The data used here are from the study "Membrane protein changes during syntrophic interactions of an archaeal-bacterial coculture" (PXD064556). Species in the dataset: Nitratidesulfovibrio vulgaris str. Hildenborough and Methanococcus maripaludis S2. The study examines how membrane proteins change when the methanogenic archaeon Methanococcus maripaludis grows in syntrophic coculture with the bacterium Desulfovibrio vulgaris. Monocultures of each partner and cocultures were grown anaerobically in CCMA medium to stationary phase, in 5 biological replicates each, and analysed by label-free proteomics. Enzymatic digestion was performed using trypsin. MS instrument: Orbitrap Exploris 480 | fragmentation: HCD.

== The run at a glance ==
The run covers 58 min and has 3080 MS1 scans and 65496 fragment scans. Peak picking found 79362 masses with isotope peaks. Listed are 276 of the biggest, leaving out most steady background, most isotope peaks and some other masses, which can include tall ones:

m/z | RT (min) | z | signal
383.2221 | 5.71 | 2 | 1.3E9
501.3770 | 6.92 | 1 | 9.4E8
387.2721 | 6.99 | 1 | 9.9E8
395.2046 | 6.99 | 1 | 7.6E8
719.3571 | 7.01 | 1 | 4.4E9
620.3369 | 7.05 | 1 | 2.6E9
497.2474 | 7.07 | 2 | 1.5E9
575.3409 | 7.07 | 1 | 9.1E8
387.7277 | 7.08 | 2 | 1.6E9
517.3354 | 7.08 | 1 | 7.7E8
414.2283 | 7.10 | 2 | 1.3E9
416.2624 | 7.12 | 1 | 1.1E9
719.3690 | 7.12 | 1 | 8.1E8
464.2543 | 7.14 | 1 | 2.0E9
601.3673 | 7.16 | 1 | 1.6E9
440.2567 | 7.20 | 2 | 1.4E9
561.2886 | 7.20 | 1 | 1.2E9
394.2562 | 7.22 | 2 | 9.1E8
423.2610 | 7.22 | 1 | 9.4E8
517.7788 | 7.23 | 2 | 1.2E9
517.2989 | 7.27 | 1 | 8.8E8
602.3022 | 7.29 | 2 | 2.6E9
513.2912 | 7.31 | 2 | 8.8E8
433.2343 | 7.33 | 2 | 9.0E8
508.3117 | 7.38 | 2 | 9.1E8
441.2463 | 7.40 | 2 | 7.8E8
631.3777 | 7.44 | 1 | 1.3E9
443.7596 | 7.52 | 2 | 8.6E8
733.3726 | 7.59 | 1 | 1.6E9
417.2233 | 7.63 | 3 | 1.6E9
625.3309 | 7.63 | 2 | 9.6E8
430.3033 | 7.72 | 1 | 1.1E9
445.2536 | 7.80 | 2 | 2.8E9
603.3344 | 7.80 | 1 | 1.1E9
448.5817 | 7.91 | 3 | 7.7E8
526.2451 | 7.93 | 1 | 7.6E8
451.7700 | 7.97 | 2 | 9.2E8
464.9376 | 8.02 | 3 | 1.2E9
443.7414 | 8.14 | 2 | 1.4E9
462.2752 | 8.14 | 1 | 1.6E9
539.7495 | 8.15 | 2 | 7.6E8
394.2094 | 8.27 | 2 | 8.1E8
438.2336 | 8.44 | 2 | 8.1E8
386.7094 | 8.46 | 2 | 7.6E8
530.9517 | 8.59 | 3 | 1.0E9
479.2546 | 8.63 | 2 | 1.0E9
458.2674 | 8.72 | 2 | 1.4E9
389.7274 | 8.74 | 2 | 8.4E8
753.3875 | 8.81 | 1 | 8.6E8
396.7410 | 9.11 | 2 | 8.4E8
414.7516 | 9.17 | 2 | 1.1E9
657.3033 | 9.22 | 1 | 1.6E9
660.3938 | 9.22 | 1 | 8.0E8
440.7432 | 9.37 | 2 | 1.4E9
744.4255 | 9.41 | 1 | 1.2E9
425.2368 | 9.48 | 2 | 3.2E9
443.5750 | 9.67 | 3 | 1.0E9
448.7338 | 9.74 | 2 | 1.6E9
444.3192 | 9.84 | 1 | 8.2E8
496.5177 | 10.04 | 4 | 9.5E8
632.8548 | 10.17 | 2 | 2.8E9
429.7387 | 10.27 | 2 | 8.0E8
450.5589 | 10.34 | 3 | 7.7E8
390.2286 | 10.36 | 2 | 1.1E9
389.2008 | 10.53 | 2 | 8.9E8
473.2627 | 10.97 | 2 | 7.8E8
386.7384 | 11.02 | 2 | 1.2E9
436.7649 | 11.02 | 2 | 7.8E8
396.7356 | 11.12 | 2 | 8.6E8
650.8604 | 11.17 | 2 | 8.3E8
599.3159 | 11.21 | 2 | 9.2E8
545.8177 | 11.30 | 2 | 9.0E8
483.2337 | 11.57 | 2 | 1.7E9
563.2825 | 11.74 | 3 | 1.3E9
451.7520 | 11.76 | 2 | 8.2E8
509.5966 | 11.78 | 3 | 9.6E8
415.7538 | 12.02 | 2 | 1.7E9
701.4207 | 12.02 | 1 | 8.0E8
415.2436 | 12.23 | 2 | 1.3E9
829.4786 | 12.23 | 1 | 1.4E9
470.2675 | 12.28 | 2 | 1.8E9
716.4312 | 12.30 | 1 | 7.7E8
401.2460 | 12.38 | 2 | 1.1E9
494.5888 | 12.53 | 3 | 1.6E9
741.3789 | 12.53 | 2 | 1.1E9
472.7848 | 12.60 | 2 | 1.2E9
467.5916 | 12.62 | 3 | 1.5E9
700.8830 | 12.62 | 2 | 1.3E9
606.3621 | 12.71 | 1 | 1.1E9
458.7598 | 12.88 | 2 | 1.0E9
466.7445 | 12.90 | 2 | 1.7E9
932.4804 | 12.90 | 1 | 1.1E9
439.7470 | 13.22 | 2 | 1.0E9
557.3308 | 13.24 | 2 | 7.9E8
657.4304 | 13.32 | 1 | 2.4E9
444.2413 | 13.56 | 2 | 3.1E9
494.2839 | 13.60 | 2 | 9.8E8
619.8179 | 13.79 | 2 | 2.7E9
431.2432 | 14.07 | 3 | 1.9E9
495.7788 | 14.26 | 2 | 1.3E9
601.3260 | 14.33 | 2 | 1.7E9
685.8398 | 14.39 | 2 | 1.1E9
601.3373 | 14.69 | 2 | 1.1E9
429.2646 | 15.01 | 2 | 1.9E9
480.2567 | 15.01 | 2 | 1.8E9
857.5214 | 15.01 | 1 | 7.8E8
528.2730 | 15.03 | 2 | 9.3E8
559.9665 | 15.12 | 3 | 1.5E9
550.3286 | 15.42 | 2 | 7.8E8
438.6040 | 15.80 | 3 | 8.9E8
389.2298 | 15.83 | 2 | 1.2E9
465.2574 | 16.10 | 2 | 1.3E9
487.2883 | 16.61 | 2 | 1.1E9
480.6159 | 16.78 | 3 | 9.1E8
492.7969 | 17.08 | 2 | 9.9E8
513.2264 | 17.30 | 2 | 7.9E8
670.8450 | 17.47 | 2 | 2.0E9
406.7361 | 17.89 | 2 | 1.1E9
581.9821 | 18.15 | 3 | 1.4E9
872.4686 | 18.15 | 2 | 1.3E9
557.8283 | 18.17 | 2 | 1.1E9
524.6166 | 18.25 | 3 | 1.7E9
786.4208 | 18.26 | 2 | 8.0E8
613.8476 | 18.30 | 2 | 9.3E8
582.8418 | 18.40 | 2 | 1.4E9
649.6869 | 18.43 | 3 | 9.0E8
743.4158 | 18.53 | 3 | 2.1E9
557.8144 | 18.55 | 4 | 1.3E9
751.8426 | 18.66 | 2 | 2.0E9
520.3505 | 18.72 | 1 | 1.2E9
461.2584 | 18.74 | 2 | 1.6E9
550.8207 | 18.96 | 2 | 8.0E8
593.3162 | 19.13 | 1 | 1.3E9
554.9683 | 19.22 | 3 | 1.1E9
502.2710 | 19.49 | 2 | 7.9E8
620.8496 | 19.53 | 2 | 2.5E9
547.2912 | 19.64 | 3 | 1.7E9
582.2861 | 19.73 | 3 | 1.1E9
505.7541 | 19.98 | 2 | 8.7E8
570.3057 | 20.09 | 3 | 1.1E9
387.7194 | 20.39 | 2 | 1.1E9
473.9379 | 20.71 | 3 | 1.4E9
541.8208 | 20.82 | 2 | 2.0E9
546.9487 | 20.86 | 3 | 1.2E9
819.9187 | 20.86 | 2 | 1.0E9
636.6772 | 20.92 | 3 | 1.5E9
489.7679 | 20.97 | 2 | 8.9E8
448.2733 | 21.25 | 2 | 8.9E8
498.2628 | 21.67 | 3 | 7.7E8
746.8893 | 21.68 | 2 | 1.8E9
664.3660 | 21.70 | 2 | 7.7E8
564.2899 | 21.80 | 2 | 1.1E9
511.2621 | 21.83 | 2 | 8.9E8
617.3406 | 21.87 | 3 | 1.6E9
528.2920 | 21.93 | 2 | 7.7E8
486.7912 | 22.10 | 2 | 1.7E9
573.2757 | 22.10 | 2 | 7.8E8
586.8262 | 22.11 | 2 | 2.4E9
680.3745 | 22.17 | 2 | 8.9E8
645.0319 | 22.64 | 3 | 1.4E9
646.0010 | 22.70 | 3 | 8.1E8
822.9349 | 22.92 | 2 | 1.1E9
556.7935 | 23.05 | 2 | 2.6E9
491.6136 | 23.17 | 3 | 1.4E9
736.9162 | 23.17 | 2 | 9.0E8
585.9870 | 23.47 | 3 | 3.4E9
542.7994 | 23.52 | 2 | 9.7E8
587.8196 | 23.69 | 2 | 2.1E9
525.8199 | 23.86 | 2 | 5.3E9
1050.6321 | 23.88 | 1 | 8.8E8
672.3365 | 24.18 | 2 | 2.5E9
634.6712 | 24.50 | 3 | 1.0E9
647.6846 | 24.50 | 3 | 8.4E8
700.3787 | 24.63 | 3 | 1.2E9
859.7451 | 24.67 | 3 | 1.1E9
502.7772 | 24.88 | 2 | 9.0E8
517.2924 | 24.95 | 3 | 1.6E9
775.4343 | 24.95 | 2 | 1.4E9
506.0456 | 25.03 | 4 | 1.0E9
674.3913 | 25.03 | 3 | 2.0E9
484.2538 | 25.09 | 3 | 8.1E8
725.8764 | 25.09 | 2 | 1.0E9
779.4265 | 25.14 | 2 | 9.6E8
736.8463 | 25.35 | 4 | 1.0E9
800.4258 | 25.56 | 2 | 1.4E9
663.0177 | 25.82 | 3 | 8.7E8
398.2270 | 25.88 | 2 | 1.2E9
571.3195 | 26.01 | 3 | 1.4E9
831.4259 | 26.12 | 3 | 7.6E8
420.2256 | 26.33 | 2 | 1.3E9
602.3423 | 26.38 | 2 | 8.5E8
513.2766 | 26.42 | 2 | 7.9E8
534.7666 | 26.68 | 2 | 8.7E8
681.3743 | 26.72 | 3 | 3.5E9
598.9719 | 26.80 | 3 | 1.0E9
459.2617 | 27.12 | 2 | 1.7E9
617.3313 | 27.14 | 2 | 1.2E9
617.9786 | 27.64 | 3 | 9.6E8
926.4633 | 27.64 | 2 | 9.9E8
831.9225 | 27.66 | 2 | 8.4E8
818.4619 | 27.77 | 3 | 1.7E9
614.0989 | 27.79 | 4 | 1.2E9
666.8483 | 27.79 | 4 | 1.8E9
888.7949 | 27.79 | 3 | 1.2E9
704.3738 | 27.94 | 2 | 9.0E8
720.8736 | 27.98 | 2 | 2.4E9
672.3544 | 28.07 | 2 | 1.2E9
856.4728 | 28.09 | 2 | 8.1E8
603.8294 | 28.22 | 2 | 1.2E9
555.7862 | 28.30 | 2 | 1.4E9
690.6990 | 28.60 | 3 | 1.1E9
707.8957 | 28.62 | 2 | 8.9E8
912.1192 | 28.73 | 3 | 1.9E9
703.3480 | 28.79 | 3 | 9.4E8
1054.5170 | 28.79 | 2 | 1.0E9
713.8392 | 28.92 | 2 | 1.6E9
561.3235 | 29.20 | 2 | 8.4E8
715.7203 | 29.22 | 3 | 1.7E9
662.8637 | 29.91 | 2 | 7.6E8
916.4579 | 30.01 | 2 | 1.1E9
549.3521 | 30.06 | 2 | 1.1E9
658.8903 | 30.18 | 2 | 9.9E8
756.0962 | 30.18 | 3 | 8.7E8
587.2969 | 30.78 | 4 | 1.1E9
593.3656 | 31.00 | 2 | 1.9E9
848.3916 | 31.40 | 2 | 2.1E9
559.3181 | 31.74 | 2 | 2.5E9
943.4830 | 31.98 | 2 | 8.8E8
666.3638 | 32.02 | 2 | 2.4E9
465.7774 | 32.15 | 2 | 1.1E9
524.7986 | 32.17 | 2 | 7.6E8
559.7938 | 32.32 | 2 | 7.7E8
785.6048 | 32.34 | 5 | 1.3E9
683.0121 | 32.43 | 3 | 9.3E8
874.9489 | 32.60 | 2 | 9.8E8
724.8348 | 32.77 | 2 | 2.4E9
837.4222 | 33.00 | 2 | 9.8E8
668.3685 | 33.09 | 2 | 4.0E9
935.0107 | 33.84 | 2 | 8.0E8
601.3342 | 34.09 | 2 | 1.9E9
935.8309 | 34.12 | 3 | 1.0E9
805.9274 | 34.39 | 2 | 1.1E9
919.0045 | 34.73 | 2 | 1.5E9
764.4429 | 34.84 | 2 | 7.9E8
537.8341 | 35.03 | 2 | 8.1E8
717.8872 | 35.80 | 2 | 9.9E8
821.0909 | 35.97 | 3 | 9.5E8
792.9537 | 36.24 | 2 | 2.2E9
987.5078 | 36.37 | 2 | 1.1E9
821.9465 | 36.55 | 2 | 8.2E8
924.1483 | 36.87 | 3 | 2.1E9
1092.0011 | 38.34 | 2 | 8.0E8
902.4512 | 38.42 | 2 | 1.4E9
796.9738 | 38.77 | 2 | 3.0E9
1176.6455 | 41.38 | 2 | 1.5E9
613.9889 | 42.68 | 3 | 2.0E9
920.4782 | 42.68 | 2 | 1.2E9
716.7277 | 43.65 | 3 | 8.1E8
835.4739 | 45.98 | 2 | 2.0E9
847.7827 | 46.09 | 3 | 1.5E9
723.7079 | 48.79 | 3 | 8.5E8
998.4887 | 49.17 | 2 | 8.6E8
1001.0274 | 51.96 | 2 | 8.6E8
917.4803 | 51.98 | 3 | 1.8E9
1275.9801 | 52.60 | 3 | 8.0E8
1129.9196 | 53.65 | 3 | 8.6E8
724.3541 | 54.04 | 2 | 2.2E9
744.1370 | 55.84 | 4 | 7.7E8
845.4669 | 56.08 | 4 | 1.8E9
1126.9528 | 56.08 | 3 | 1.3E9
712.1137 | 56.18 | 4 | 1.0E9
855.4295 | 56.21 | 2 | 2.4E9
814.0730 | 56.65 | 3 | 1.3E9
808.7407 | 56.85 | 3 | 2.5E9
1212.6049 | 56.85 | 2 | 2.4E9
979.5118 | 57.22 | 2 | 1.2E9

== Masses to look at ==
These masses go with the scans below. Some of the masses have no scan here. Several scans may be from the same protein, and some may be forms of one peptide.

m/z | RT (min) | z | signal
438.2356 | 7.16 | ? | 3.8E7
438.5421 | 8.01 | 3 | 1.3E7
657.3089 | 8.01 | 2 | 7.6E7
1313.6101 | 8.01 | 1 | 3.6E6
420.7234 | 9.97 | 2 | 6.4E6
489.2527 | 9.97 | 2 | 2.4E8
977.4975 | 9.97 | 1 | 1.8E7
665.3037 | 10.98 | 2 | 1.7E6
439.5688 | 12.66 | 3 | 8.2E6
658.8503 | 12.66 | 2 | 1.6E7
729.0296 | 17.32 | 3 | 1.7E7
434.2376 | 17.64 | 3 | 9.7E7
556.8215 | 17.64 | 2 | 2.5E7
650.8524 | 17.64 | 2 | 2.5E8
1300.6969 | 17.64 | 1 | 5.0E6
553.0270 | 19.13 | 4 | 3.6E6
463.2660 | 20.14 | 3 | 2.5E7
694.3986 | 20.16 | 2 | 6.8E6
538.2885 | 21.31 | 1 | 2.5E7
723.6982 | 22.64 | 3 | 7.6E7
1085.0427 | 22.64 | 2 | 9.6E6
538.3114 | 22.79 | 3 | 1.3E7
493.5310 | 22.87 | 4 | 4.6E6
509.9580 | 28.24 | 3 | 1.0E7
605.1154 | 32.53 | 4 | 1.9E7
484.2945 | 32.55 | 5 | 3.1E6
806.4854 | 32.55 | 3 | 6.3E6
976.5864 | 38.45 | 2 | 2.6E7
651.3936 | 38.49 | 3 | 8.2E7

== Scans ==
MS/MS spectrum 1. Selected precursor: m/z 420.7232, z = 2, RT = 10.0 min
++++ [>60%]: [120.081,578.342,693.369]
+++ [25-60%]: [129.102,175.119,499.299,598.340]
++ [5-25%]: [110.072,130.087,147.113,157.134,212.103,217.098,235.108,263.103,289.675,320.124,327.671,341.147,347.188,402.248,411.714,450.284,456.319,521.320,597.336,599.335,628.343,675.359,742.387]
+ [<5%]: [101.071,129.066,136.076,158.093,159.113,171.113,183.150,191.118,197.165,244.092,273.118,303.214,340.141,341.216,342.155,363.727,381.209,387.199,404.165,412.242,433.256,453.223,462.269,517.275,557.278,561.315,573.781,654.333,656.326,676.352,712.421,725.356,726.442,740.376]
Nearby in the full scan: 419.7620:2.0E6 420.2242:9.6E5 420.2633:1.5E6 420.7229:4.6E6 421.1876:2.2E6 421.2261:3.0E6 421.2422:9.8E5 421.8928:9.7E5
Peak labels: 175.12 (y1), 303.21 (y2), 450.28 (y3), 521.32 (y4), 578.34 (y5), 289.68 (y5(2+)), 693.37 (y6), 347.19 (y6(2+)), 263.10 (b2), 320.12 (b3), 158.09 (y1-NH3), 433.26 (y3-NH3), 561.32 (y5-NH3), 675.36 (y6-H2O), 235.11 (a2), 411.71 (p-H2O(2+)), 101.07 (int. GA-CO), 129.07 (int. GA), 244.09 (int. DGA), 120.08 (imm(F))
Proposed sequence: FDGAFKR (99%)

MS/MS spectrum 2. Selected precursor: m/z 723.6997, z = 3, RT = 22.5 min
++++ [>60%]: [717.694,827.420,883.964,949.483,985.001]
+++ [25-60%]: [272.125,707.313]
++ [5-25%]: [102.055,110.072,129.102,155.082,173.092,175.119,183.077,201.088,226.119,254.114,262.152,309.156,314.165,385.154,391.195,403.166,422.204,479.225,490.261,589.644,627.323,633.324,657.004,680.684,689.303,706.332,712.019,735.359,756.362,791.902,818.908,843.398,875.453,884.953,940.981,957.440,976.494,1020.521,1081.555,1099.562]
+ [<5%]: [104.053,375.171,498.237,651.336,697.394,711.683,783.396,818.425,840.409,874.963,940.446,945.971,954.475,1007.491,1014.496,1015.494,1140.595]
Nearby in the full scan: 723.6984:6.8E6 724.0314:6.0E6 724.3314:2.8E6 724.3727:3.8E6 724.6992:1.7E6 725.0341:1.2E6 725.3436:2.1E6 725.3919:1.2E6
Peak labels: 175.12 (y1), 262.15 (y2), 391.20 (y3), 490.26 (y4), 627.32 (y5), 314.17 (y5(2+)), 756.36 (y6), 843.40 (y7), 422.20 (y7(2+)), 957.44 (y8), 479.23 (y8(2+)), 735.36 (y12(2+)), 791.90 (y13(2+)), 827.42 (y14(2+)), 883.96 (y15(2+)), 949.48 (y16(2+)), 633.32 (y16(3+)), 985.00 (y17(2+)), 657.00 (y17(3+)), 1020.52 (y18(2+)), 680.68 (y18(3+)), 201.09 (b2), 272.13 (b3), 403.17 (b4), 1099.56 (b10), 840.41 (b15(2+)), 954.48 (b17(2+)), 783.40 (y13-NH3(2+)), 818.91 (y14-NH3(2+)), 874.96 (y15-H2O(2+)), 875.45 (y15-NH3(2+)), 976.49 (y17-NH3(2+)), 183.08 (b2-H2O), 254.11 (b3-H2O), 385.15 (b4-H2O), 498.24 (b5-H2O), 1081.56 (b10-H2O), 102.06 (a1), 173.09 (a2), 375.17 (a4), 717.69 (p-H2O(3+)), 104.05 (imm(M)), 110.07 (imm(H))
Proposed sequence: EAAMIALRENINSEHVESR (99%)

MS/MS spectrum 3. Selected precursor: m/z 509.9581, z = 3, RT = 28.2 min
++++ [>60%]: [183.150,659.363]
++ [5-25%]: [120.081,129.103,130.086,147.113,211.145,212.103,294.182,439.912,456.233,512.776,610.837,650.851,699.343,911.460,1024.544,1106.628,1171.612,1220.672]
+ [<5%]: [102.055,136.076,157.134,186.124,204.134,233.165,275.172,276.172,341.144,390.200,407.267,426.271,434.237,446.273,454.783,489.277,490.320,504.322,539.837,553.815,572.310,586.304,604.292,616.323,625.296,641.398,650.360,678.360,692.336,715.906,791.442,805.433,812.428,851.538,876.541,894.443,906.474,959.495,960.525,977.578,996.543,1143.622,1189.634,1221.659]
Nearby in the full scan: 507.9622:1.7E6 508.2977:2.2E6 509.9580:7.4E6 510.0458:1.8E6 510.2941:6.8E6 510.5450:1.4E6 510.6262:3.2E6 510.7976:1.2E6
Peak labels: 147.11 (y1), 294.18 (y2), 407.27 (y3), 204.13 (y3(2+)), 977.58 (y8), 1106.63 (y9), 553.82 (y9(2+)), 1220.67 (y10), 610.84 (y10(2+)), 659.36 (y11(2+)), 439.91 (y11(3+)), 715.91 (y12(2+)), 211.15 (b2), 129.10 (y1-H2O), 130.09 (y1-NH3), 276.17 (y2-H2O), 650.36 (y11-H2O(2+)), 650.85 (y11-NH3(2+)), 183.15 (a2), 212.10 (int. PN), 341.14 (int. PNE), 102.06 (imm(E)), 120.08 (imm(F))
Proposed sequence: PIPNETARLEIFK (99%)

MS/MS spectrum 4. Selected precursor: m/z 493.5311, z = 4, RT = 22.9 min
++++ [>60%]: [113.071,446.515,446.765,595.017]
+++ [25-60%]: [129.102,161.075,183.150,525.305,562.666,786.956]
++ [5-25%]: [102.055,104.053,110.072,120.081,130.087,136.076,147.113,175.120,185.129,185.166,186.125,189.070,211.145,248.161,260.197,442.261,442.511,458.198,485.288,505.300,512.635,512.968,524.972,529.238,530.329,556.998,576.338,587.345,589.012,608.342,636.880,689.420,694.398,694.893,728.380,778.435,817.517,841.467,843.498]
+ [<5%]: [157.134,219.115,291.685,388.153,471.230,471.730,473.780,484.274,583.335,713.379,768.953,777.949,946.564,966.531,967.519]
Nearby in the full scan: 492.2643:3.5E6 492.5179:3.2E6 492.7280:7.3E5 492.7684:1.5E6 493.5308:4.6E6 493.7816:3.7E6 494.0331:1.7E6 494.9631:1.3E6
Peak labels: 147.11 (y1), 248.16 (y2), 505.30 (y4), 576.34 (y5), 689.42 (y6), 817.52 (y7), 946.56 (y8), 473.78 (y8(2+)), 530.33 (y9(2+)), 587.35 (y10(2+)), 636.88 (y11(2+)), 694.40 (y12(2+)), 786.96 (y14(2+)), 524.97 (y14(3+)), 843.50 (y15(2+)), 562.67 (y15(3+)), 595.02 (y16(3+)), 446.52 (y16(4+)), 189.07 (b2), 129.10 (y1-H2O), 130.09 (y1-NH3), 777.95 (y14-H2O(2+)), 778.44 (y14-NH3(2+)), 161.08 (a2), 102.06 (imm(E)), 104.05 (imm(M)), 446.77 (y16(4+) isotope), 525.31 (y14(3+) isotope), 694.89 (y12(2+) isotope)
Proposed sequence: GMPIGKDVNLEKLAKETK (99%)

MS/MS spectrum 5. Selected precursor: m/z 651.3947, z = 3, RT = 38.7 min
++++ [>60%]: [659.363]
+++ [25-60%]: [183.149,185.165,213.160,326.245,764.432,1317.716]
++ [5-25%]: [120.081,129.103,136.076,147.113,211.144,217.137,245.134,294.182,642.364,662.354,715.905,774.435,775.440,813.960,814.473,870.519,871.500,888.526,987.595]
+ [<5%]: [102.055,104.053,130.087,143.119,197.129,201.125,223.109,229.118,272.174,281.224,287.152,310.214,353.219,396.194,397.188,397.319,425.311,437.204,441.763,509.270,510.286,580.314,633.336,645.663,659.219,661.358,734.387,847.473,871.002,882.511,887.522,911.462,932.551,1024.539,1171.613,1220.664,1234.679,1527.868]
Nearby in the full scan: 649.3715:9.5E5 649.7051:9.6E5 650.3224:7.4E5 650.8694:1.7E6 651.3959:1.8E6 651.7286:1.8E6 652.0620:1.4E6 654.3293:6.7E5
Relative to scan 3, this peptide measures about 424.31 Da heavier. Shared peaks include scan 3's y1, y2, y10, y11(2+) and y12(2+).
Peak labels: 147.11 (y1), 294.18 (y2), 1220.66 (y10), 1317.72 (y11), 659.36 (y11(2+)), 715.91 (y12(2+)), 1527.87 (y13), 764.43 (y13(2+)), 813.96 (y14(2+)), 213.16 (b2), 326.25 (b3), 425.31 (b4), 129.10 (y1-H2O), 130.09 (y1-NH3), 185.17 (a2), 397.32 (a4), 183.15 (int. PI-CO), 197.13 (int. VP), 211.14 (int. PI), 310.21 (int. LVP), 102.06 (imm(E)), 120.08 (imm(F))
Proposed sequence: IVLVPIPNETARLEIFK (99%)

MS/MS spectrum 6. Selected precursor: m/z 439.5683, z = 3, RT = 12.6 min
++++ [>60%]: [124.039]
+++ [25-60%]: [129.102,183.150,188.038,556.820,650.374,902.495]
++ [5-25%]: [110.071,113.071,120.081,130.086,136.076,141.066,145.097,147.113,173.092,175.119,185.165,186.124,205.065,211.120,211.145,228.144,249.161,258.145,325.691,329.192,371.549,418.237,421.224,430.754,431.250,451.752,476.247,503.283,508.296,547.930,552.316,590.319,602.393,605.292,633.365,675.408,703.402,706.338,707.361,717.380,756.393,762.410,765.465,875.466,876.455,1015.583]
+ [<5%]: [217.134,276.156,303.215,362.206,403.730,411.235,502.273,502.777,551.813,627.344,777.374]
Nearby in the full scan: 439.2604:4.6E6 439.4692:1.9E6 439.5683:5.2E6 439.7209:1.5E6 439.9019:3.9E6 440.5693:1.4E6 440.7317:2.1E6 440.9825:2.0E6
Peak labels: 147.11 (y1), 276.16 (y2), 503.28 (y4), 717.38 (y6), 902.50 (y8), 451.75 (y8(2+)), 1015.58 (y9), 508.30 (y9(2+)), 556.82 (y10(2+)), 371.55 (y10(3+)), 205.07 (b2), 129.10 (y1-H2O), 130.09 (y1-NH3), 258.15 (y2-H2O), 141.07 (b2-CH4SO), 418.24 (p-CH4SO(3+))
Proposed sequence: GM[Oxidation]PIGKDVNLEK (99%)

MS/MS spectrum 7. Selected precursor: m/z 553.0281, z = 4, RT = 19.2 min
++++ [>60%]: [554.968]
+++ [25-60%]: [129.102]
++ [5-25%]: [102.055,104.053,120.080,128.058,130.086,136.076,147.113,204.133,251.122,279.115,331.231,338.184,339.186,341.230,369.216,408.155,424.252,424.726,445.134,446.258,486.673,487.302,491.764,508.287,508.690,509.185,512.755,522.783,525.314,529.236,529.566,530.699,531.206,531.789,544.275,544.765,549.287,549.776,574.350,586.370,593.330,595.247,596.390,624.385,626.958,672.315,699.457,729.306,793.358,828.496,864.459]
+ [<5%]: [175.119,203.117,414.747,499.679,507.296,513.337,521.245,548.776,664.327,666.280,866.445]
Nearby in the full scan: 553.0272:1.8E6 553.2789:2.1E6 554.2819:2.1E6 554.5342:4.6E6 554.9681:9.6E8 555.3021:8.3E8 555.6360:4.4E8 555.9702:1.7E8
Peak labels: 147.11 (y1), 331.23 (y3), 446.26 (y4), 574.35 (y5), 369.22 (y6(2+)), 866.45 (y7), 729.31 (y12(2+)), 793.36 (y13(2+)), 529.24 (y13(3+)), 341.23 (b3), 525.31 (b5), 624.39 (b6), 491.76 (b9(2+)), 549.29 (b10(2+)), 672.32 (b12(2+)), 626.96 (b16(3+)), 129.10 (y1-H2O), 130.09 (y1-NH3), 424.73 (y7-H2O(2+)), 507.30 (b5-H2O), 508.29 (b5-NH3), 596.39 (a6), 548.78 (p-NH3(4+)), 102.06 (imm(E)), 104.05 (imm(M)), 136.08 (imm(Y)), 529.57 (y13(3+) isotope)
Proposed sequence: RIAPSVKDDDMDEYKDLAK (99%)

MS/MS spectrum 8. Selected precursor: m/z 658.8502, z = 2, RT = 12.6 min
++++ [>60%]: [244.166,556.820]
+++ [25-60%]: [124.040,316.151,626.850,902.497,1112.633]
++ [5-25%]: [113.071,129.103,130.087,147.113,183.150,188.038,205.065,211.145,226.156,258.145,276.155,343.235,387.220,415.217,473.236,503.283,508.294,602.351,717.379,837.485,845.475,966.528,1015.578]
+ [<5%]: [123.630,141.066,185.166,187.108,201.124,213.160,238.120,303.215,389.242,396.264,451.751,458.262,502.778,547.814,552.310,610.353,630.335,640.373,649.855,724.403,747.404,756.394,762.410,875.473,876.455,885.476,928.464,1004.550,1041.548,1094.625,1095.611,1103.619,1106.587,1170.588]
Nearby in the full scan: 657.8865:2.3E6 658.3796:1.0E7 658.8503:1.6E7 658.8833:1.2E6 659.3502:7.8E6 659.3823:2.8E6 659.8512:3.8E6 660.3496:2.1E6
Same neutral mass as scan 6, in a different charge state and at about the same time. The peaks in common include scan 6's y2, y4, y6, y8, y8(2+), y9, y9(2+) and y10(2+).
Peak labels: 147.11 (y1), 276.16 (y2), 389.24 (y3), 503.28 (y4), 602.35 (y5), 717.38 (y6), 845.48 (y7), 902.50 (y8), 451.75 (y8(2+)), 1015.58 (y9), 508.29 (y9(2+)), 1112.63 (y10), 556.82 (y10(2+)), 630.34 (y11(2+)), 205.07 (b2), 928.46 (b9), 1041.55 (b10), 1170.59 (b11), 129.10 (y1-H2O), 130.09 (y1-NH3), 258.15 (y2-H2O), 885.48 (y8-NH3), 1094.63 (y10-H2O), 1095.61 (y10-NH3), 547.81 (y10-H2O(2+)), 141.07 (b2-CH4SO), 238.12 (b3-CH4SO), 1106.59 (b11-CH4SO), 626.85 (p-CH4SO(2+)), 183.15 (int. PI-CO), 211.15 (int. PI), 396.26 (int. PIGK)
Proposed sequence: GM[Oxidation]PIGKDVNLEK (99%)

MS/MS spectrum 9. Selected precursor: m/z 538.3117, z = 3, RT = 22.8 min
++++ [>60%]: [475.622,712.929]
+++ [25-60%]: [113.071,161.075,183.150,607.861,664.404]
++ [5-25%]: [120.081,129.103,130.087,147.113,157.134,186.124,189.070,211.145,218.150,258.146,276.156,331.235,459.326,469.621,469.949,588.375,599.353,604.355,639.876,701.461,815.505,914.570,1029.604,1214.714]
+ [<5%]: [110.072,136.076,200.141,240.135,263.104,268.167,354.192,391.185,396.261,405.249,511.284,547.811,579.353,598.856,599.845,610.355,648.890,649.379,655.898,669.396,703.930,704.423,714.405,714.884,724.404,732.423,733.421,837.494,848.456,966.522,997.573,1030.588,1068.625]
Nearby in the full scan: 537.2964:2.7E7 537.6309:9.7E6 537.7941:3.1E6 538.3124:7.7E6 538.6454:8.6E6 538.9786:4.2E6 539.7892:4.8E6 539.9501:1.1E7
Against scan 4, this peptide measures about 358.18 Da lighter. Shared peaks include that scan's b2 and y1. Moved by the same mass, divided by the ion's charge: that scan's y5 to 218.15 (y2 here), y6 to 331.24 (y3 here), y7 to 459.33 (y4 here), y8 to 588.38 (y5 here), y14(2+) to 607.86 (y11(2+) here).
Peak labels: 147.11 (y1), 218.15 (y2), 331.24 (y3), 459.33 (y4), 588.38 (y5), 701.46 (y6), 815.51 (y7), 914.57 (y8), 1029.60 (y9), 579.35 (y10(2+)), 1214.71 (y11), 607.86 (y11(2+)), 664.40 (y12(2+)), 712.93 (y13(2+)), 475.62 (y13(3+)), 189.07 (b2), 129.10 (y1-H2O), 130.09 (y1-NH3), 200.14 (y2-H2O), 598.86 (y11-H2O(2+)), 599.35 (y11-NH3(2+)), 703.93 (y13-H2O(2+)), 704.42 (y13-NH3(2+)), 161.08 (a2), 183.15 (int. PI-CO), 186.12 (int. GK), 211.15 (int. PI), 240.14 (int. EK-H2O), 258.15 (int. EK), 268.17 (int. PIG), 396.26 (int. PIGK), 610.36 (int. PIGKDV)
Proposed sequence: GMPIGKDVNLEKLAK (99%)

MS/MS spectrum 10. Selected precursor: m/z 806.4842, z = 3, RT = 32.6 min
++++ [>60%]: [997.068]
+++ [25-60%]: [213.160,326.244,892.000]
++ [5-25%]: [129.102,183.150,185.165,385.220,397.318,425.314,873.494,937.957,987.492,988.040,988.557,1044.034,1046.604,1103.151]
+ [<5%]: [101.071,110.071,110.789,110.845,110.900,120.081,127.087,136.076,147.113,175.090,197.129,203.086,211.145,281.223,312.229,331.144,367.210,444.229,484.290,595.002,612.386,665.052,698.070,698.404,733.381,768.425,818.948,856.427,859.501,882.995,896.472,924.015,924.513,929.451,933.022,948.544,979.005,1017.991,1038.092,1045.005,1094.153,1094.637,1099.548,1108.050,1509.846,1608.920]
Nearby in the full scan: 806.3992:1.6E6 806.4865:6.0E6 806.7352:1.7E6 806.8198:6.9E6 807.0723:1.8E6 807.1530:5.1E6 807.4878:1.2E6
Relative to scan 5, the neutral mass is about 465.27 Da heavier. Recurring here: scan 5's b2, b3, b4 and y1. Shifted by that mass, divided by the ion's charge: that scan's y11(2+) to 892.00 (y15(2+) here), y12(2+) to 948.54 (y16(2+) here), y13(2+) to 997.07 (y17(2+) here), y14(2+) to 1046.60 (y18(2+) here).
Peak labels: 147.11 (y1), 385.22 (y3), 484.29 (y4), 612.39 (y5), 892.00 (y15(2+)), 948.54 (y16(2+)), 997.07 (y17(2+)), 1046.60 (y18(2+)), 698.07 (y18(3+)), 1103.15 (y19(2+)), 213.16 (b2), 326.24 (b3), 425.31 (b4), 129.10 (y1-H2O), 367.21 (y3-H2O), 883.00 (y15-H2O(2+)), 988.56 (y17-NH3(2+)), 1038.09 (y18-NH3(2+)), 1094.64 (y19-NH3(2+)), 185.17 (a2), 397.32 (a4), 183.15 (int. PI-CO), 197.13 (int. VP), 211.15 (int. PI), 312.23 (int. VLV), 110.07 (imm(H)), 120.08 (imm(F)), 698.40 (y18(3+) isotope)
Proposed sequence: IVLVPIPNETARLEIFKVHTK (90%)

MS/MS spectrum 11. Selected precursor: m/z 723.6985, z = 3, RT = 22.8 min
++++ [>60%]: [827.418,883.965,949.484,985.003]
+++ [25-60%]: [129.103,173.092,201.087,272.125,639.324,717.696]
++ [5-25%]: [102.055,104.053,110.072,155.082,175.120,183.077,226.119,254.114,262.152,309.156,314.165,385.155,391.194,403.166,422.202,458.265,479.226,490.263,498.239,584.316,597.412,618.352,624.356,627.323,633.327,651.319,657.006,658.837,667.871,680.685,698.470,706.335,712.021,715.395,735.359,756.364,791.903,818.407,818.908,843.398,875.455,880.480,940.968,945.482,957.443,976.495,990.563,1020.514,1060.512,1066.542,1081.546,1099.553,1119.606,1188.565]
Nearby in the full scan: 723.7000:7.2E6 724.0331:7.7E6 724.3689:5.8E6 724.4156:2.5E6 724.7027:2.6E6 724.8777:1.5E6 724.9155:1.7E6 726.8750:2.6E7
Same precursor as scan 2 and at about the same time. The peaks in common include that scan's y14(2+), y15(2+), y16(2+), y16(3+), y17(2+), y17(3+), y18(2+) and y18(3+).
Peak labels: 175.12 (y1), 262.15 (y2), 391.19 (y3), 490.26 (y4), 627.32 (y5), 314.17 (y5(2+)), 756.36 (y6), 843.40 (y7), 422.20 (y7(2+)), 957.44 (y8), 479.23 (y8(2+)), 735.36 (y12(2+)), 791.90 (y13(2+)), 827.42 (y14(2+)), 883.97 (y15(2+)), 949.48 (y16(2+)), 633.33 (y16(3+)), 985.00 (y17(2+)), 657.01 (y17(3+)), 1020.51 (y18(2+)), 680.69 (y18(3+)), 201.09 (b2), 272.13 (b3), 403.17 (b4), 1099.55 (b10), 818.91 (y14-NH3(2+)), 875.46 (y15-NH3(2+)), 940.97 (y16-NH3(2+)), 976.50 (y17-NH3(2+)), 183.08 (b2-H2O), 254.11 (b3-H2O), 385.16 (b4-H2O), 498.24 (b5-H2O), 1081.55 (b10-H2O), 102.06 (a1), 173.09 (a2), 717.70 (p-H2O(3+)), 104.05 (imm(M)), 110.07 (imm(H))
Proposed sequence: EAAMIALRENINSEHVESR (99%)

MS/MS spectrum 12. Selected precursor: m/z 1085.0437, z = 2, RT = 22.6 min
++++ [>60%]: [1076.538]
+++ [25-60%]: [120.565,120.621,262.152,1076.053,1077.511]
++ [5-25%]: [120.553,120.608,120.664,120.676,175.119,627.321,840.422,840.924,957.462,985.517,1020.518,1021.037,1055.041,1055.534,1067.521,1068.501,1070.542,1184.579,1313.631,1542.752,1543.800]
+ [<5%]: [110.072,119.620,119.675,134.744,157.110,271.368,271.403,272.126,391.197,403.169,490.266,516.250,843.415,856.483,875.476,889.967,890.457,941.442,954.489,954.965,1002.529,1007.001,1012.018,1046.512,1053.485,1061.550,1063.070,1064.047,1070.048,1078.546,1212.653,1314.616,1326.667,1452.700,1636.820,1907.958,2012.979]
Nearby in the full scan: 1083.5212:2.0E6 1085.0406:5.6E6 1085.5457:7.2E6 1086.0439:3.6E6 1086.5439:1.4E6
The same neutral mass as scan 11, at another charge and at about the same time. Shared peaks include that scan's y1, y2, y3, y4, y5, y7, y8 and y18(2+).
Peak labels: 175.12 (y1), 262.15 (y2), 391.20 (y3), 490.27 (y4), 627.32 (y5), 843.42 (y7), 957.46 (y8), 1070.54 (y9), 1184.58 (y10), 1313.63 (y11), 1020.52 (y18(2+)), 272.13 (b3), 403.17 (b4), 516.25 (b5), 856.48 (b8), 985.52 (b9), 1212.65 (b11), 1326.67 (b12), 1542.75 (b14), 840.42 (b15(2+)), 889.97 (b16(2+)), 1907.96 (b17), 954.49 (b17(2+)), 157.11 (y1-H2O), 1053.49 (y9-NH3), 1452.70 (y12-NH3), 1636.82 (y14-NH3), 1012.02 (y18-NH3(2+)), 1076.05 (p-H2O(2+)), 1076.54 (p-NH3(2+)), 110.07 (imm(H)), 840.92 (b15(2+) isotope)
Proposed sequence: EAAMIALRENINSEHVESR (99%)

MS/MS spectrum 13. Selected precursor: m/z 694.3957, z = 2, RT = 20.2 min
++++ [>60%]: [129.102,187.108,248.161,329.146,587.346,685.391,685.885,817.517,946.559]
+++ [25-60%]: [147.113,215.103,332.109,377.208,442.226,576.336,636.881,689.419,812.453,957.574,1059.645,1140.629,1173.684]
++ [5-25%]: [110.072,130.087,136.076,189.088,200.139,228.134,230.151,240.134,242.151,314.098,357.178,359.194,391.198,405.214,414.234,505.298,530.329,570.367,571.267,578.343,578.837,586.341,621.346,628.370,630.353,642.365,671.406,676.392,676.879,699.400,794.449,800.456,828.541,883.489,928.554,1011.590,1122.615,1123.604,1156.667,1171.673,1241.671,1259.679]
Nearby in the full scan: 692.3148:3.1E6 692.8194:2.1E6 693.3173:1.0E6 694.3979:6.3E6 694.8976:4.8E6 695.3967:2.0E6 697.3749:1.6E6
Against scan 4, the neutral mass is about 583.32 Da lighter. Recurring here: scan 4's y4, y5, y6, y7, y8, y9(2+), y10(2+) and y11(2+).
Peak labels: 147.11 (y1), 248.16 (y2), 505.30 (y4), 576.34 (y5), 689.42 (y6), 817.52 (y7), 946.56 (y8), 1059.65 (y9), 530.33 (y9(2+)), 1173.68 (y10), 587.35 (y10(2+)), 636.88 (y11(2+)), 215.10 (b2), 329.15 (b3), 442.23 (b4), 571.27 (b5), 812.45 (b7), 883.49 (b8), 1011.59 (b9), 1140.63 (b10), 1241.67 (b11), 621.35 (b11(2+)), 129.10 (y1-H2O), 130.09 (y1-NH3), 230.15 (y2-H2O), 359.19 (y3-H2O), 671.41 (y6-H2O), 928.55 (y8-H2O), 1156.67 (y10-NH3), 578.34 (y10-H2O(2+)), 578.84 (y10-NH3(2+)), 628.37 (y11-NH3(2+)), 794.45 (b7-H2O), 1122.62 (b10-H2O), 1123.60 (b10-NH3), 187.11 (a2), 414.23 (a4), 685.39 (p-H2O(2+)), 685.89 (p-NH3(2+)), 200.14 (int. AK), 228.13 (int. NL), 357.18 (int. NLE)
Proposed sequence: DVNLEKLAKETK (99%)

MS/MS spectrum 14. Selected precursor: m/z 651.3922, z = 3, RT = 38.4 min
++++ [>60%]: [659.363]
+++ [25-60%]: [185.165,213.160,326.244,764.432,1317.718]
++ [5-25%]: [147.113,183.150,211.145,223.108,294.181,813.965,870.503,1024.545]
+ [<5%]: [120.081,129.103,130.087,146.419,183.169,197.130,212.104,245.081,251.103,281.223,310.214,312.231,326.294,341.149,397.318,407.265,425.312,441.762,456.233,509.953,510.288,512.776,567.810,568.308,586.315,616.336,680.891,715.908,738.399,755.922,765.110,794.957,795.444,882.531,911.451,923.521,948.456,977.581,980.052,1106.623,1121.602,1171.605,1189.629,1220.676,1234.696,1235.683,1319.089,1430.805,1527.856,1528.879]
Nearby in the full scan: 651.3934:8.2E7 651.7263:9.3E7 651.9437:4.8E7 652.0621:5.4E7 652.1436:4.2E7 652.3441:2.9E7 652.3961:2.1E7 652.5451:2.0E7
Same precursor as scan 5 and at about the same time. Recurring here: that scan's y2, y10, y11, y11(2+), y12(2+), y13, y13(2+) and y14(2+).
Peak labels: 147.11 (y1), 294.18 (y2), 407.27 (y3), 977.58 (y8), 1106.62 (y9), 1220.68 (y10), 1317.72 (y11), 659.36 (y11(2+)), 1430.81 (y12), 715.91 (y12(2+)), 1527.86 (y13), 764.43 (y13(2+)), 813.97 (y14(2+)), 870.50 (y15(2+)), 213.16 (b2), 326.24 (b3), 425.31 (b4), 129.10 (y1-H2O), 130.09 (y1-NH3), 755.92 (y13-NH3(2+)), 1528.88 (b14-NH3), 185.17 (a2), 397.32 (a4), 183.15 (int. PI-CO), 197.13 (int. VP), 211.15 (int. PI), 212.10 (int. PN), 310.21 (int. LVP), 312.23 (int. VLV), 341.15 (int. PNE), 120.08 (imm(F))
Proposed sequence: IVLVPIPNETARLEIFK (99%)

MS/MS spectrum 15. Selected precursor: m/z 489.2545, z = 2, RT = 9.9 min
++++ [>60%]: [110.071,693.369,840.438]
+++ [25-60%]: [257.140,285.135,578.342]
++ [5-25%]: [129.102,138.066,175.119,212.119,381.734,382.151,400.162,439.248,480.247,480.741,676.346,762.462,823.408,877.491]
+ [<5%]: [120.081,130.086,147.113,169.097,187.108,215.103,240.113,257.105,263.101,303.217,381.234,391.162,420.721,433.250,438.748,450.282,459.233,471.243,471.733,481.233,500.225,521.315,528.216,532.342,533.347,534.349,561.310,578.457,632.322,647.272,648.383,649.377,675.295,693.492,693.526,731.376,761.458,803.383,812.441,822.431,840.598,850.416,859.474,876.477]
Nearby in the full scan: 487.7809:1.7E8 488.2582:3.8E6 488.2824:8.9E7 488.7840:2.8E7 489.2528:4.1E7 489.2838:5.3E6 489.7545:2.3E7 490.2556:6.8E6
Relative to scan 1, the neutral mass is about 137.06 Da heavier. The two peak together, so the shorter may have broken off the longer in the ion source. Recurring here: that scan's y1, y2, y3, y4, y5 and y6. Shifted by that mass: that scan's b2 to 400.16 (b3 here).
Peak labels: 175.12 (y1), 303.22 (y2), 450.28 (y3), 521.32 (y4), 578.34 (y5), 693.37 (y6), 840.44 (y7), 420.72 (y7(2+)), 285.14 (b2), 400.16 (b3), 528.22 (b5), 675.30 (b6), 803.38 (b7), 561.31 (y5-NH3), 676.35 (y6-NH3), 822.43 (y7-H2O), 823.41 (y7-NH3), 382.15 (b3-H2O), 257.14 (a2), 500.23 (a5), 480.25 (p-H2O(2+)), 480.74 (p-NH3(2+)), 263.10 (int. FD), 391.16 (int. FDGA), 110.07 (imm(H)), 120.08 (imm(F))
Proposed sequence: HFDGAFKR (99%)

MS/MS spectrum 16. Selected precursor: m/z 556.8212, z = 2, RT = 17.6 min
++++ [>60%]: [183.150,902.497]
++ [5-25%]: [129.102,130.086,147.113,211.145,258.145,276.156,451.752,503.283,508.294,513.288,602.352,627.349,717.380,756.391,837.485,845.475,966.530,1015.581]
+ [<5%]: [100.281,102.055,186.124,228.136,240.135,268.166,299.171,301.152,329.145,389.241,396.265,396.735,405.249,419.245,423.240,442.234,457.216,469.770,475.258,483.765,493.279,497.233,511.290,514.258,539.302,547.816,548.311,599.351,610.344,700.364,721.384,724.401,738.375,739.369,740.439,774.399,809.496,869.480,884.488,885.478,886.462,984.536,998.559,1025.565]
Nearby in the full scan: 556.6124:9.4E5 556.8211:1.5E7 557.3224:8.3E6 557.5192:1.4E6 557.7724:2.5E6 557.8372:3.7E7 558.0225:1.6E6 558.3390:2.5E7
Relative to scan 6, the neutral mass is about 204.06 Da lighter. The peaks in common include that scan's y1, y2, y4, y6, y8, y8(2+), y9 and y9(2+).
Peak labels: 147.11 (y1), 276.16 (y2), 389.24 (y3), 503.28 (y4), 602.35 (y5), 717.38 (y6), 845.48 (y7), 423.24 (y7(2+)), 902.50 (y8), 451.75 (y8(2+)), 1015.58 (y9), 508.29 (y9(2+)), 211.15 (b2), 268.17 (b3), 396.27 (b4), 511.29 (b5), 724.40 (b7), 837.49 (b8), 419.25 (b8(2+)), 966.53 (b9), 483.77 (b9(2+)), 129.10 (y1-H2O), 130.09 (y1-NH3), 258.15 (y2-H2O), 884.49 (y8-H2O), 885.48 (y8-NH3), 998.56 (y9-NH3), 493.28 (b5-H2O), 475.26 (b9-NH3(2+)), 183.15 (a2), 809.50 (a8), 547.82 (p-H2O(2+)), 548.31 (p-NH3(2+)), 186.12 (int. GK), 228.14 (int. NL), 301.15 (int. GKD), 329.15 (int. DVN), 442.23 (int. DVNL), 102.06 (imm(E))
Proposed sequence: PIGKDVNLEK (99%)

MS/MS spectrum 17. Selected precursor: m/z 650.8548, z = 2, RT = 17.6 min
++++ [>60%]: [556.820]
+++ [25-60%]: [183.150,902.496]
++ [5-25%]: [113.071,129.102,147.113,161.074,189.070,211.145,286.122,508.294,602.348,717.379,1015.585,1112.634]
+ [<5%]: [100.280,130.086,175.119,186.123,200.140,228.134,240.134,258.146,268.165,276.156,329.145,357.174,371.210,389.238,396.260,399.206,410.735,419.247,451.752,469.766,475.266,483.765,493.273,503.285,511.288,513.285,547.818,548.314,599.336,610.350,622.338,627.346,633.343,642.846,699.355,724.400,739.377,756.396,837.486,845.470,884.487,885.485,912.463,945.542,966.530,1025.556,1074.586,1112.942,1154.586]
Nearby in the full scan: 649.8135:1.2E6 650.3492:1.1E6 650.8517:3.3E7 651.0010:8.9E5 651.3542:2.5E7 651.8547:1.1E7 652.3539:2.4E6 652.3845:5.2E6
Against scan 6, the neutral mass is about 15.99 Da lighter. The peaks in common include that scan's y2, y4, y6, y8, y8(2+), y9, y9(2+) and y10(2+).
Peak labels: 147.11 (y1), 276.16 (y2), 389.24 (y3), 503.29 (y4), 602.35 (y5), 717.38 (y6), 845.47 (y7), 902.50 (y8), 451.75 (y8(2+)), 1015.59 (y9), 508.29 (y9(2+)), 1112.63 (y10), 556.82 (y10(2+)), 622.34 (y11(2+)), 189.07 (b2), 286.12 (b3), 399.21 (b4), 699.36 (b7), 912.46 (b9), 1025.56 (b10), 1154.59 (b11), 129.10 (y1-H2O), 130.09 (y1-NH3), 258.15 (y2-H2O), 884.49 (y8-H2O), 547.82 (y10-H2O(2+)), 548.31 (y10-NH3(2+)), 161.07 (a2), 371.21 (a4), 183.15 (int. PI-CO), 186.12 (int. GK), 200.14 (int. NL-CO), 211.15 (int. PI), 228.13 (int. NL), 268.17 (int. PIG), 329.15 (int. DVN), 396.26 (int. PIGK), 511.29 (int. PIGKD)
Proposed sequence: GMPIGKDVNLEK (99%)

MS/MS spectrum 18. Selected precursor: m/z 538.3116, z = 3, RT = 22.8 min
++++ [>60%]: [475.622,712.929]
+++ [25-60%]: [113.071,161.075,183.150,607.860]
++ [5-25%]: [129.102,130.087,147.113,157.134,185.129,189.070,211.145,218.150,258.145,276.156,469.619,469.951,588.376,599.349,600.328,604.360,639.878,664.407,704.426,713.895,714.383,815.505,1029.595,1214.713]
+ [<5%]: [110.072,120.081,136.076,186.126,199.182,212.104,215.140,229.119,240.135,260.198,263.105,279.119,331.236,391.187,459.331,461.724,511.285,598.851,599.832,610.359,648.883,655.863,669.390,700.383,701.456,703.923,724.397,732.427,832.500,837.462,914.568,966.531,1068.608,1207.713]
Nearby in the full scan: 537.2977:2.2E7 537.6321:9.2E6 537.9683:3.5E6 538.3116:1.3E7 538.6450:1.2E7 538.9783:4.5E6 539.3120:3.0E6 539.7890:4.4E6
The same precursor as scan 9 and at about the same time. Shared peaks include that scan's y7, y8, y9, y11, y11(2+), y12(2+), y13(2+) and y13(3+).
Peak labels: 147.11 (y1), 218.15 (y2), 331.24 (y3), 459.33 (y4), 588.38 (y5), 701.46 (y6), 815.51 (y7), 914.57 (y8), 1029.60 (y9), 1214.71 (y11), 607.86 (y11(2+)), 664.41 (y12(2+)), 712.93 (y13(2+)), 475.62 (y13(3+)), 189.07 (b2), 129.10 (y1-H2O), 130.09 (y1-NH3), 598.85 (y11-H2O(2+)), 599.35 (y11-NH3(2+)), 703.92 (y13-H2O(2+)), 161.08 (a2), 157.13 (int. LA-CO), 183.15 (int. PI-CO), 185.13 (int. LA), 186.13 (int. GK), 211.15 (int. PI), 240.14 (int. EK-H2O), 258.15 (int. EK), 511.29 (int. PIGKD), 610.36 (int. PIGKDV), 704.43 (y13-H2O(2+) isotope)
Proposed sequence: GMPIGKDVNLEKLAK (99%)

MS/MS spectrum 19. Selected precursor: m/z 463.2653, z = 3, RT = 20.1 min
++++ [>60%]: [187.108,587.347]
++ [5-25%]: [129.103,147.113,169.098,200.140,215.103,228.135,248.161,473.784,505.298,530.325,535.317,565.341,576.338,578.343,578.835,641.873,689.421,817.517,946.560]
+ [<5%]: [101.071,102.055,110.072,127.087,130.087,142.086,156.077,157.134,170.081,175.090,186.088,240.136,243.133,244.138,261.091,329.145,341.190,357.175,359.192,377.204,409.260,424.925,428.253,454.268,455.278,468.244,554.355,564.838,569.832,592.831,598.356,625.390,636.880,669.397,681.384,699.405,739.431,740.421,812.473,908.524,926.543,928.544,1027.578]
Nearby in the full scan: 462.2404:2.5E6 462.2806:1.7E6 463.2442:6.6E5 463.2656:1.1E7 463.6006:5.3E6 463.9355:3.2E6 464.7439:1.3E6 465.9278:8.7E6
Same neutral mass as scan 13, in a different charge state and at about the same time. Recurring here: scan 13's y4, y5, y6, y7, y8, y9(2+), y10(2+) and y11(2+).
Peak labels: 147.11 (y1), 248.16 (y2), 377.20 (y3), 505.30 (y4), 576.34 (y5), 689.42 (y6), 817.52 (y7), 409.26 (y7(2+)), 946.56 (y8), 473.78 (y8(2+)), 530.33 (y9(2+)), 587.35 (y10(2+)), 636.88 (y11(2+)), 424.93 (y11(3+)), 215.10 (b2), 329.15 (b3), 129.10 (y1-H2O), 130.09 (y1-NH3), 359.19 (y3-H2O), 928.54 (y8-H2O), 578.34 (y10-H2O(2+)), 578.84 (y10-NH3(2+)), 187.11 (a2), 200.14 (int. AK), 228.14 (int. NL), 243.13 (int. LE), 357.18 (int. NLE), 102.06 (imm(E))
Proposed sequence: DVNLEKLAKETK (99%)

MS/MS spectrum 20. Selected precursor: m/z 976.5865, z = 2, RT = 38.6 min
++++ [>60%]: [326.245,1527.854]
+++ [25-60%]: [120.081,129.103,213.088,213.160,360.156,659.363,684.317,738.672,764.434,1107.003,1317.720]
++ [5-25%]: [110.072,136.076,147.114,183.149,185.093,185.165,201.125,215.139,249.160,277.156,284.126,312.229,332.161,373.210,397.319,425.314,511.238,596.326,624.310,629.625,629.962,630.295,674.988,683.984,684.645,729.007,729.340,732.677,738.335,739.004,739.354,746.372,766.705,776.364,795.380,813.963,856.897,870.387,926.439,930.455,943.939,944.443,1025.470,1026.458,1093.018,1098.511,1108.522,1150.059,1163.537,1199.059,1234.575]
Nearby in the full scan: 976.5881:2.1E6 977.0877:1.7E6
Same neutral mass as scan 14, at another charge and at about the same time. Shared peaks include that scan's b3, b4, y1, y11, y11(2+), y13, y13(2+) and y14(2+).
Peak labels: 147.11 (y1), 1317.72 (y11), 659.36 (y11(2+)), 1527.85 (y13), 764.43 (y13(2+)), 813.96 (y14(2+)), 213.16 (b2), 326.25 (b3), 425.31 (b4), 129.10 (y1-H2O), 277.16 (y2-NH3), 185.17 (a2), 397.32 (a4), 312.23 (int. VLV), 120.08 (imm(F))
Proposed sequence: IVLVPIPNETARLEIFK (90%)

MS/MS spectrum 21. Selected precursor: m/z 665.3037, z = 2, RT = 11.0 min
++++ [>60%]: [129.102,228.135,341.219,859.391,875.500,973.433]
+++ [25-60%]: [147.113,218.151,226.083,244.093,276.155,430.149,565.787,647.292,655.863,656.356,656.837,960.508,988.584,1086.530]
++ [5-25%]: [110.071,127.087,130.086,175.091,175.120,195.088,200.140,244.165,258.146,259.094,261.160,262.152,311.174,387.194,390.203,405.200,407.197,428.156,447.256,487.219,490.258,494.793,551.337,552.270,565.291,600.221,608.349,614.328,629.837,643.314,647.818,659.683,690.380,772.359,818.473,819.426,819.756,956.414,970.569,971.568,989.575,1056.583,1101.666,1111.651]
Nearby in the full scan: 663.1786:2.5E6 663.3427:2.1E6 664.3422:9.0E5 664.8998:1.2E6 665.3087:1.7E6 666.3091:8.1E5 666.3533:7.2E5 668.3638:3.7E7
Against scan 12, the neutral mass is about 839.48 Da lighter. The peaks in common include that scan's y1, y2 and y4.
Peak labels: 175.12 (y1), 262.15 (y2), 490.26 (y4), 643.31 (y5), 772.36 (y6), 859.39 (y7), 973.43 (y8), 487.22 (y8(2+)), 1086.53 (y9), 244.09 (b2), 956.41 (y8-NH3), 226.08 (b2-H2O), 110.07 (imm(H))
Proposed sequence: ENINSEH[Oxidation]VESR (90%)

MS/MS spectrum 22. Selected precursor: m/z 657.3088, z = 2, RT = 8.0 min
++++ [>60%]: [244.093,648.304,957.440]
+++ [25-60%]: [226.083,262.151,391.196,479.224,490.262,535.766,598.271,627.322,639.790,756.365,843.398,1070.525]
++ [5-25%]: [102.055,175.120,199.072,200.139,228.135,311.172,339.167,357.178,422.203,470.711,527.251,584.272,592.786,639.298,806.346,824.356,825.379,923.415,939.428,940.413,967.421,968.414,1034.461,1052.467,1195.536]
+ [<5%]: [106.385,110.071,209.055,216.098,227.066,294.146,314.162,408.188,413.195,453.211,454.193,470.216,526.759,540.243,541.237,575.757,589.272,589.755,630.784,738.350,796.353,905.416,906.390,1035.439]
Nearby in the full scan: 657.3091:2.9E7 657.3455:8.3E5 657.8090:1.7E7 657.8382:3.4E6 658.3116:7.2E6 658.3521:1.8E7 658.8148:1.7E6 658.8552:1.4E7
Relative to scan 21, the neutral mass is about 15.99 Da lighter. Shared peaks include scan 21's b2, y1, y2 and y4. Shifted by that mass, divided by the ion's charge: that scan's y5 to 627.32, y6 to 756.37, y7 to 843.40, y8 to 957.44, y8(2+) to 479.22.
Peak labels: 175.12 (y1), 262.15 (y2), 391.20 (y3), 490.26 (y4), 627.32 (y5), 314.16 (y5(2+)), 756.37 (y6), 843.40 (y7), 422.20 (y7(2+)), 957.44 (y8), 479.22 (y8(2+)), 1070.53 (y9), 535.77 (y9(2+)), 592.79 (y10(2+)), 244.09 (b2), 357.18 (b3), 824.36 (b7), 923.42 (b8), 1052.47 (b9), 738.35 (y6-H2O), 825.38 (y7-H2O), 413.20 (y7-H2O(2+)), 939.43 (y8-H2O), 940.41 (y8-NH3), 470.22 (y8-H2O(2+)), 470.71 (y8-NH3(2+)), 526.76 (y9-H2O(2+)), 527.25 (y9-NH3(2+)), 584.27 (y10-NH3(2+)), 226.08 (b2-H2O), 227.07 (b2-NH3), 339.17 (b3-H2O), 453.21 (b4-H2O), 454.19 (b4-NH3), 540.24 (b5-H2O), 806.35 (b7-H2O), 905.42 (b8-H2O), 906.39 (b8-NH3), 1034.46 (b9-H2O), 1035.44 (b9-NH3), 102.06 (a1), 216.10 (a2), 648.30 (p-H2O(2+)), 200.14 (int. NI-CO), 228.14 (int. NI), 110.07 (imm(H))
Proposed sequence: ENINSEHVESR (99%)

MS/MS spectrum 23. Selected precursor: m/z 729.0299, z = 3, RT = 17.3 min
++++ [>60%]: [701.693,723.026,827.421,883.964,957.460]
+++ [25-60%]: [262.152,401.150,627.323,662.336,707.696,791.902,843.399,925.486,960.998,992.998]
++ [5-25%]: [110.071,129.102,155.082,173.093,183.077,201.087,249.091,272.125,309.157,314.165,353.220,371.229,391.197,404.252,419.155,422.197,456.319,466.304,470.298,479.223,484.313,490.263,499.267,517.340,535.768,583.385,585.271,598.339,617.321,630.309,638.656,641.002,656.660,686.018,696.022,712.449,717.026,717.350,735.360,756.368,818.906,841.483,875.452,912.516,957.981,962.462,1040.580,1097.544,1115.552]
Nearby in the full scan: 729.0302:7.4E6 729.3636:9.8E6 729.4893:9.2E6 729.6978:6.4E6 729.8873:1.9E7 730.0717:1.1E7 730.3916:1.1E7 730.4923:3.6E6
Relative to scan 2, the neutral mass is about 15.99 Da heavier. The peaks in common include that scan's y5(2+), y6, y7, y8(2+), y12(2+), y13(2+), y14(2+) and y15(2+). Moved by the same mass, divided by the ion's charge: scan 2's b10 to 1115.55, b17(2+) to 962.46, y16(3+) to 638.66, y17(2+) to 993.00, y17(3+) to 662.34.
Peak labels: 262.15 (y2), 391.20 (y3), 490.26 (y4), 627.32 (y5), 314.17 (y5(2+)), 756.37 (y6), 843.40 (y7), 479.22 (y8(2+)), 535.77 (y9(2+)), 735.36 (y12(2+)), 791.90 (y13(2+)), 827.42 (y14(2+)), 883.96 (y15(2+)), 638.66 (y16(3+)), 993.00 (y17(2+)), 662.34 (y17(3+)), 686.02 (y18(3+)), 201.09 (b2), 272.13 (b3), 1115.55 (b10), 962.46 (b17(2+)), 818.91 (y14-NH3(2+)), 875.45 (y15-NH3(2+)), 961.00 (y17-CH4SO(2+)), 183.08 (b2-H2O), 401.15 (b4-H2O), 585.27 (b6-H2O), 1097.54 (b10-H2O), 173.09 (a2), 707.70 (p-CH4SO(3+)), 723.03 (p-H2O(3+)), 110.07 (imm(H))
Proposed sequence: EAAM[Oxidation]IALRENINSEHVESR (99%)

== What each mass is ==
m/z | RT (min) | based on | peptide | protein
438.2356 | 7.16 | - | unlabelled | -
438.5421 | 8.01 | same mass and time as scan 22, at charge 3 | ENINSEHVESR | CDC48 cell division cycle protein family member (Q6M0U2)
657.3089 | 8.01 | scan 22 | ENINSEHVESR | CDC48 cell division cycle protein family member (Q6M0U2)
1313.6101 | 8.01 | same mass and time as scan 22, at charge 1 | ENINSEHVESR | CDC48 cell division cycle protein family member (Q6M0U2)
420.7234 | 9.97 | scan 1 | FDGAFKR | CDC48 cell division cycle protein family member (Q6M0U2)
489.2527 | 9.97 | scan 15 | HFDGAFKR | CDC48 cell division cycle protein family member (Q6M0U2)
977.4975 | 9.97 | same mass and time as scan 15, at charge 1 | HFDGAFKR | CDC48 cell division cycle protein family member (Q6M0U2)
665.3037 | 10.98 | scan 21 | ENINSEH[Oxidation]VESR | CDC48 cell division cycle protein family member (Q6M0U2)
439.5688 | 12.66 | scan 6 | GM[Oxidation]PIGKDVNLEK | CDC48 cell division cycle protein family member (Q6M0U2)
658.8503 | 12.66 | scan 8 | GM[Oxidation]PIGKDVNLEK | CDC48 cell division cycle protein family member (Q6M0U2)
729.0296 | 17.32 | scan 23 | EAAM[Oxidation]IALRENINSEHVESR | CDC48 cell division cycle protein family member (Q6M0U2)
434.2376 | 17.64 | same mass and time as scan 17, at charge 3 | GMPIGKDVNLEK | CDC48 cell division cycle protein family member (Q6M0U2)
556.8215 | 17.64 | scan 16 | PIGKDVNLEK | CDC48 cell division cycle protein family member (Q6M0U2)
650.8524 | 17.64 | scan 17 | GMPIGKDVNLEK | CDC48 cell division cycle protein family member (Q6M0U2)
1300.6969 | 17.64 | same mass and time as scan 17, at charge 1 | GMPIGKDVNLEK | CDC48 cell division cycle protein family member (Q6M0U2)
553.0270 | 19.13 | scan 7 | RIAPSVKDDDMDEYKDLAK | CDC48 cell division cycle protein family member (Q6M0U2)
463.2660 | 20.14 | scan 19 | DVNLEKLAKETK | CDC48 cell division cycle protein family member (Q6M0U2)
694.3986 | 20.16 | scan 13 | DVNLEKLAKETK | CDC48 cell division cycle protein family member (Q6M0U2)
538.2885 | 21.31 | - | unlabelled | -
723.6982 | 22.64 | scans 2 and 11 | EAAMIALRENINSEHVESR | CDC48 cell division cycle protein family member (Q6M0U2)
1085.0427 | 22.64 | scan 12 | EAAMIALRENINSEHVESR | CDC48 cell division cycle protein family member (Q6M0U2)
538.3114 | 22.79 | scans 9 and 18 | GMPIGKDVNLEKLAK | CDC48 cell division cycle protein family member (Q6M0U2)
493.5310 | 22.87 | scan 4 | GMPIGKDVNLEKLAKETK | CDC48 cell division cycle protein family member (Q6M0U2)
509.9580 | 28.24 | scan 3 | PIPNETARLEIFK | CDC48 cell division cycle protein family member (Q6M0U2)
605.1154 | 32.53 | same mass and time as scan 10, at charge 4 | IVLVPIPNETARLEIFKVHTK | CDC48 cell division cycle protein family member (Q6M0U2)
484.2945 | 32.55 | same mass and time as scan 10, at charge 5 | IVLVPIPNETARLEIFKVHTK | CDC48 cell division cycle protein family member (Q6M0U2)
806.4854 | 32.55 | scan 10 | IVLVPIPNETARLEIFKVHTK | CDC48 cell division cycle protein family member (Q6M0U2)
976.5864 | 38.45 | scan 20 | IVLVPIPNETARLEIFK | CDC48 cell division cycle protein family member (Q6M0U2)
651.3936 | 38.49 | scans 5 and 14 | IVLVPIPNETARLEIFK | CDC48 cell division cycle protein family member (Q6M0U2)

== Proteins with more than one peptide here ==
- Scans 1, 2, 3, 4, 5, 6, 7, 8, 9, 10, 11, 12, 13, 14, 15, 16, 17, 18, 19, 20, 21, 22 and 23: 13 peptides of CDC48 cell division cycle protein family member (MMP0176, Q6M0U2). These scans cover residues 671-709 and 722-766 of its 788 residues.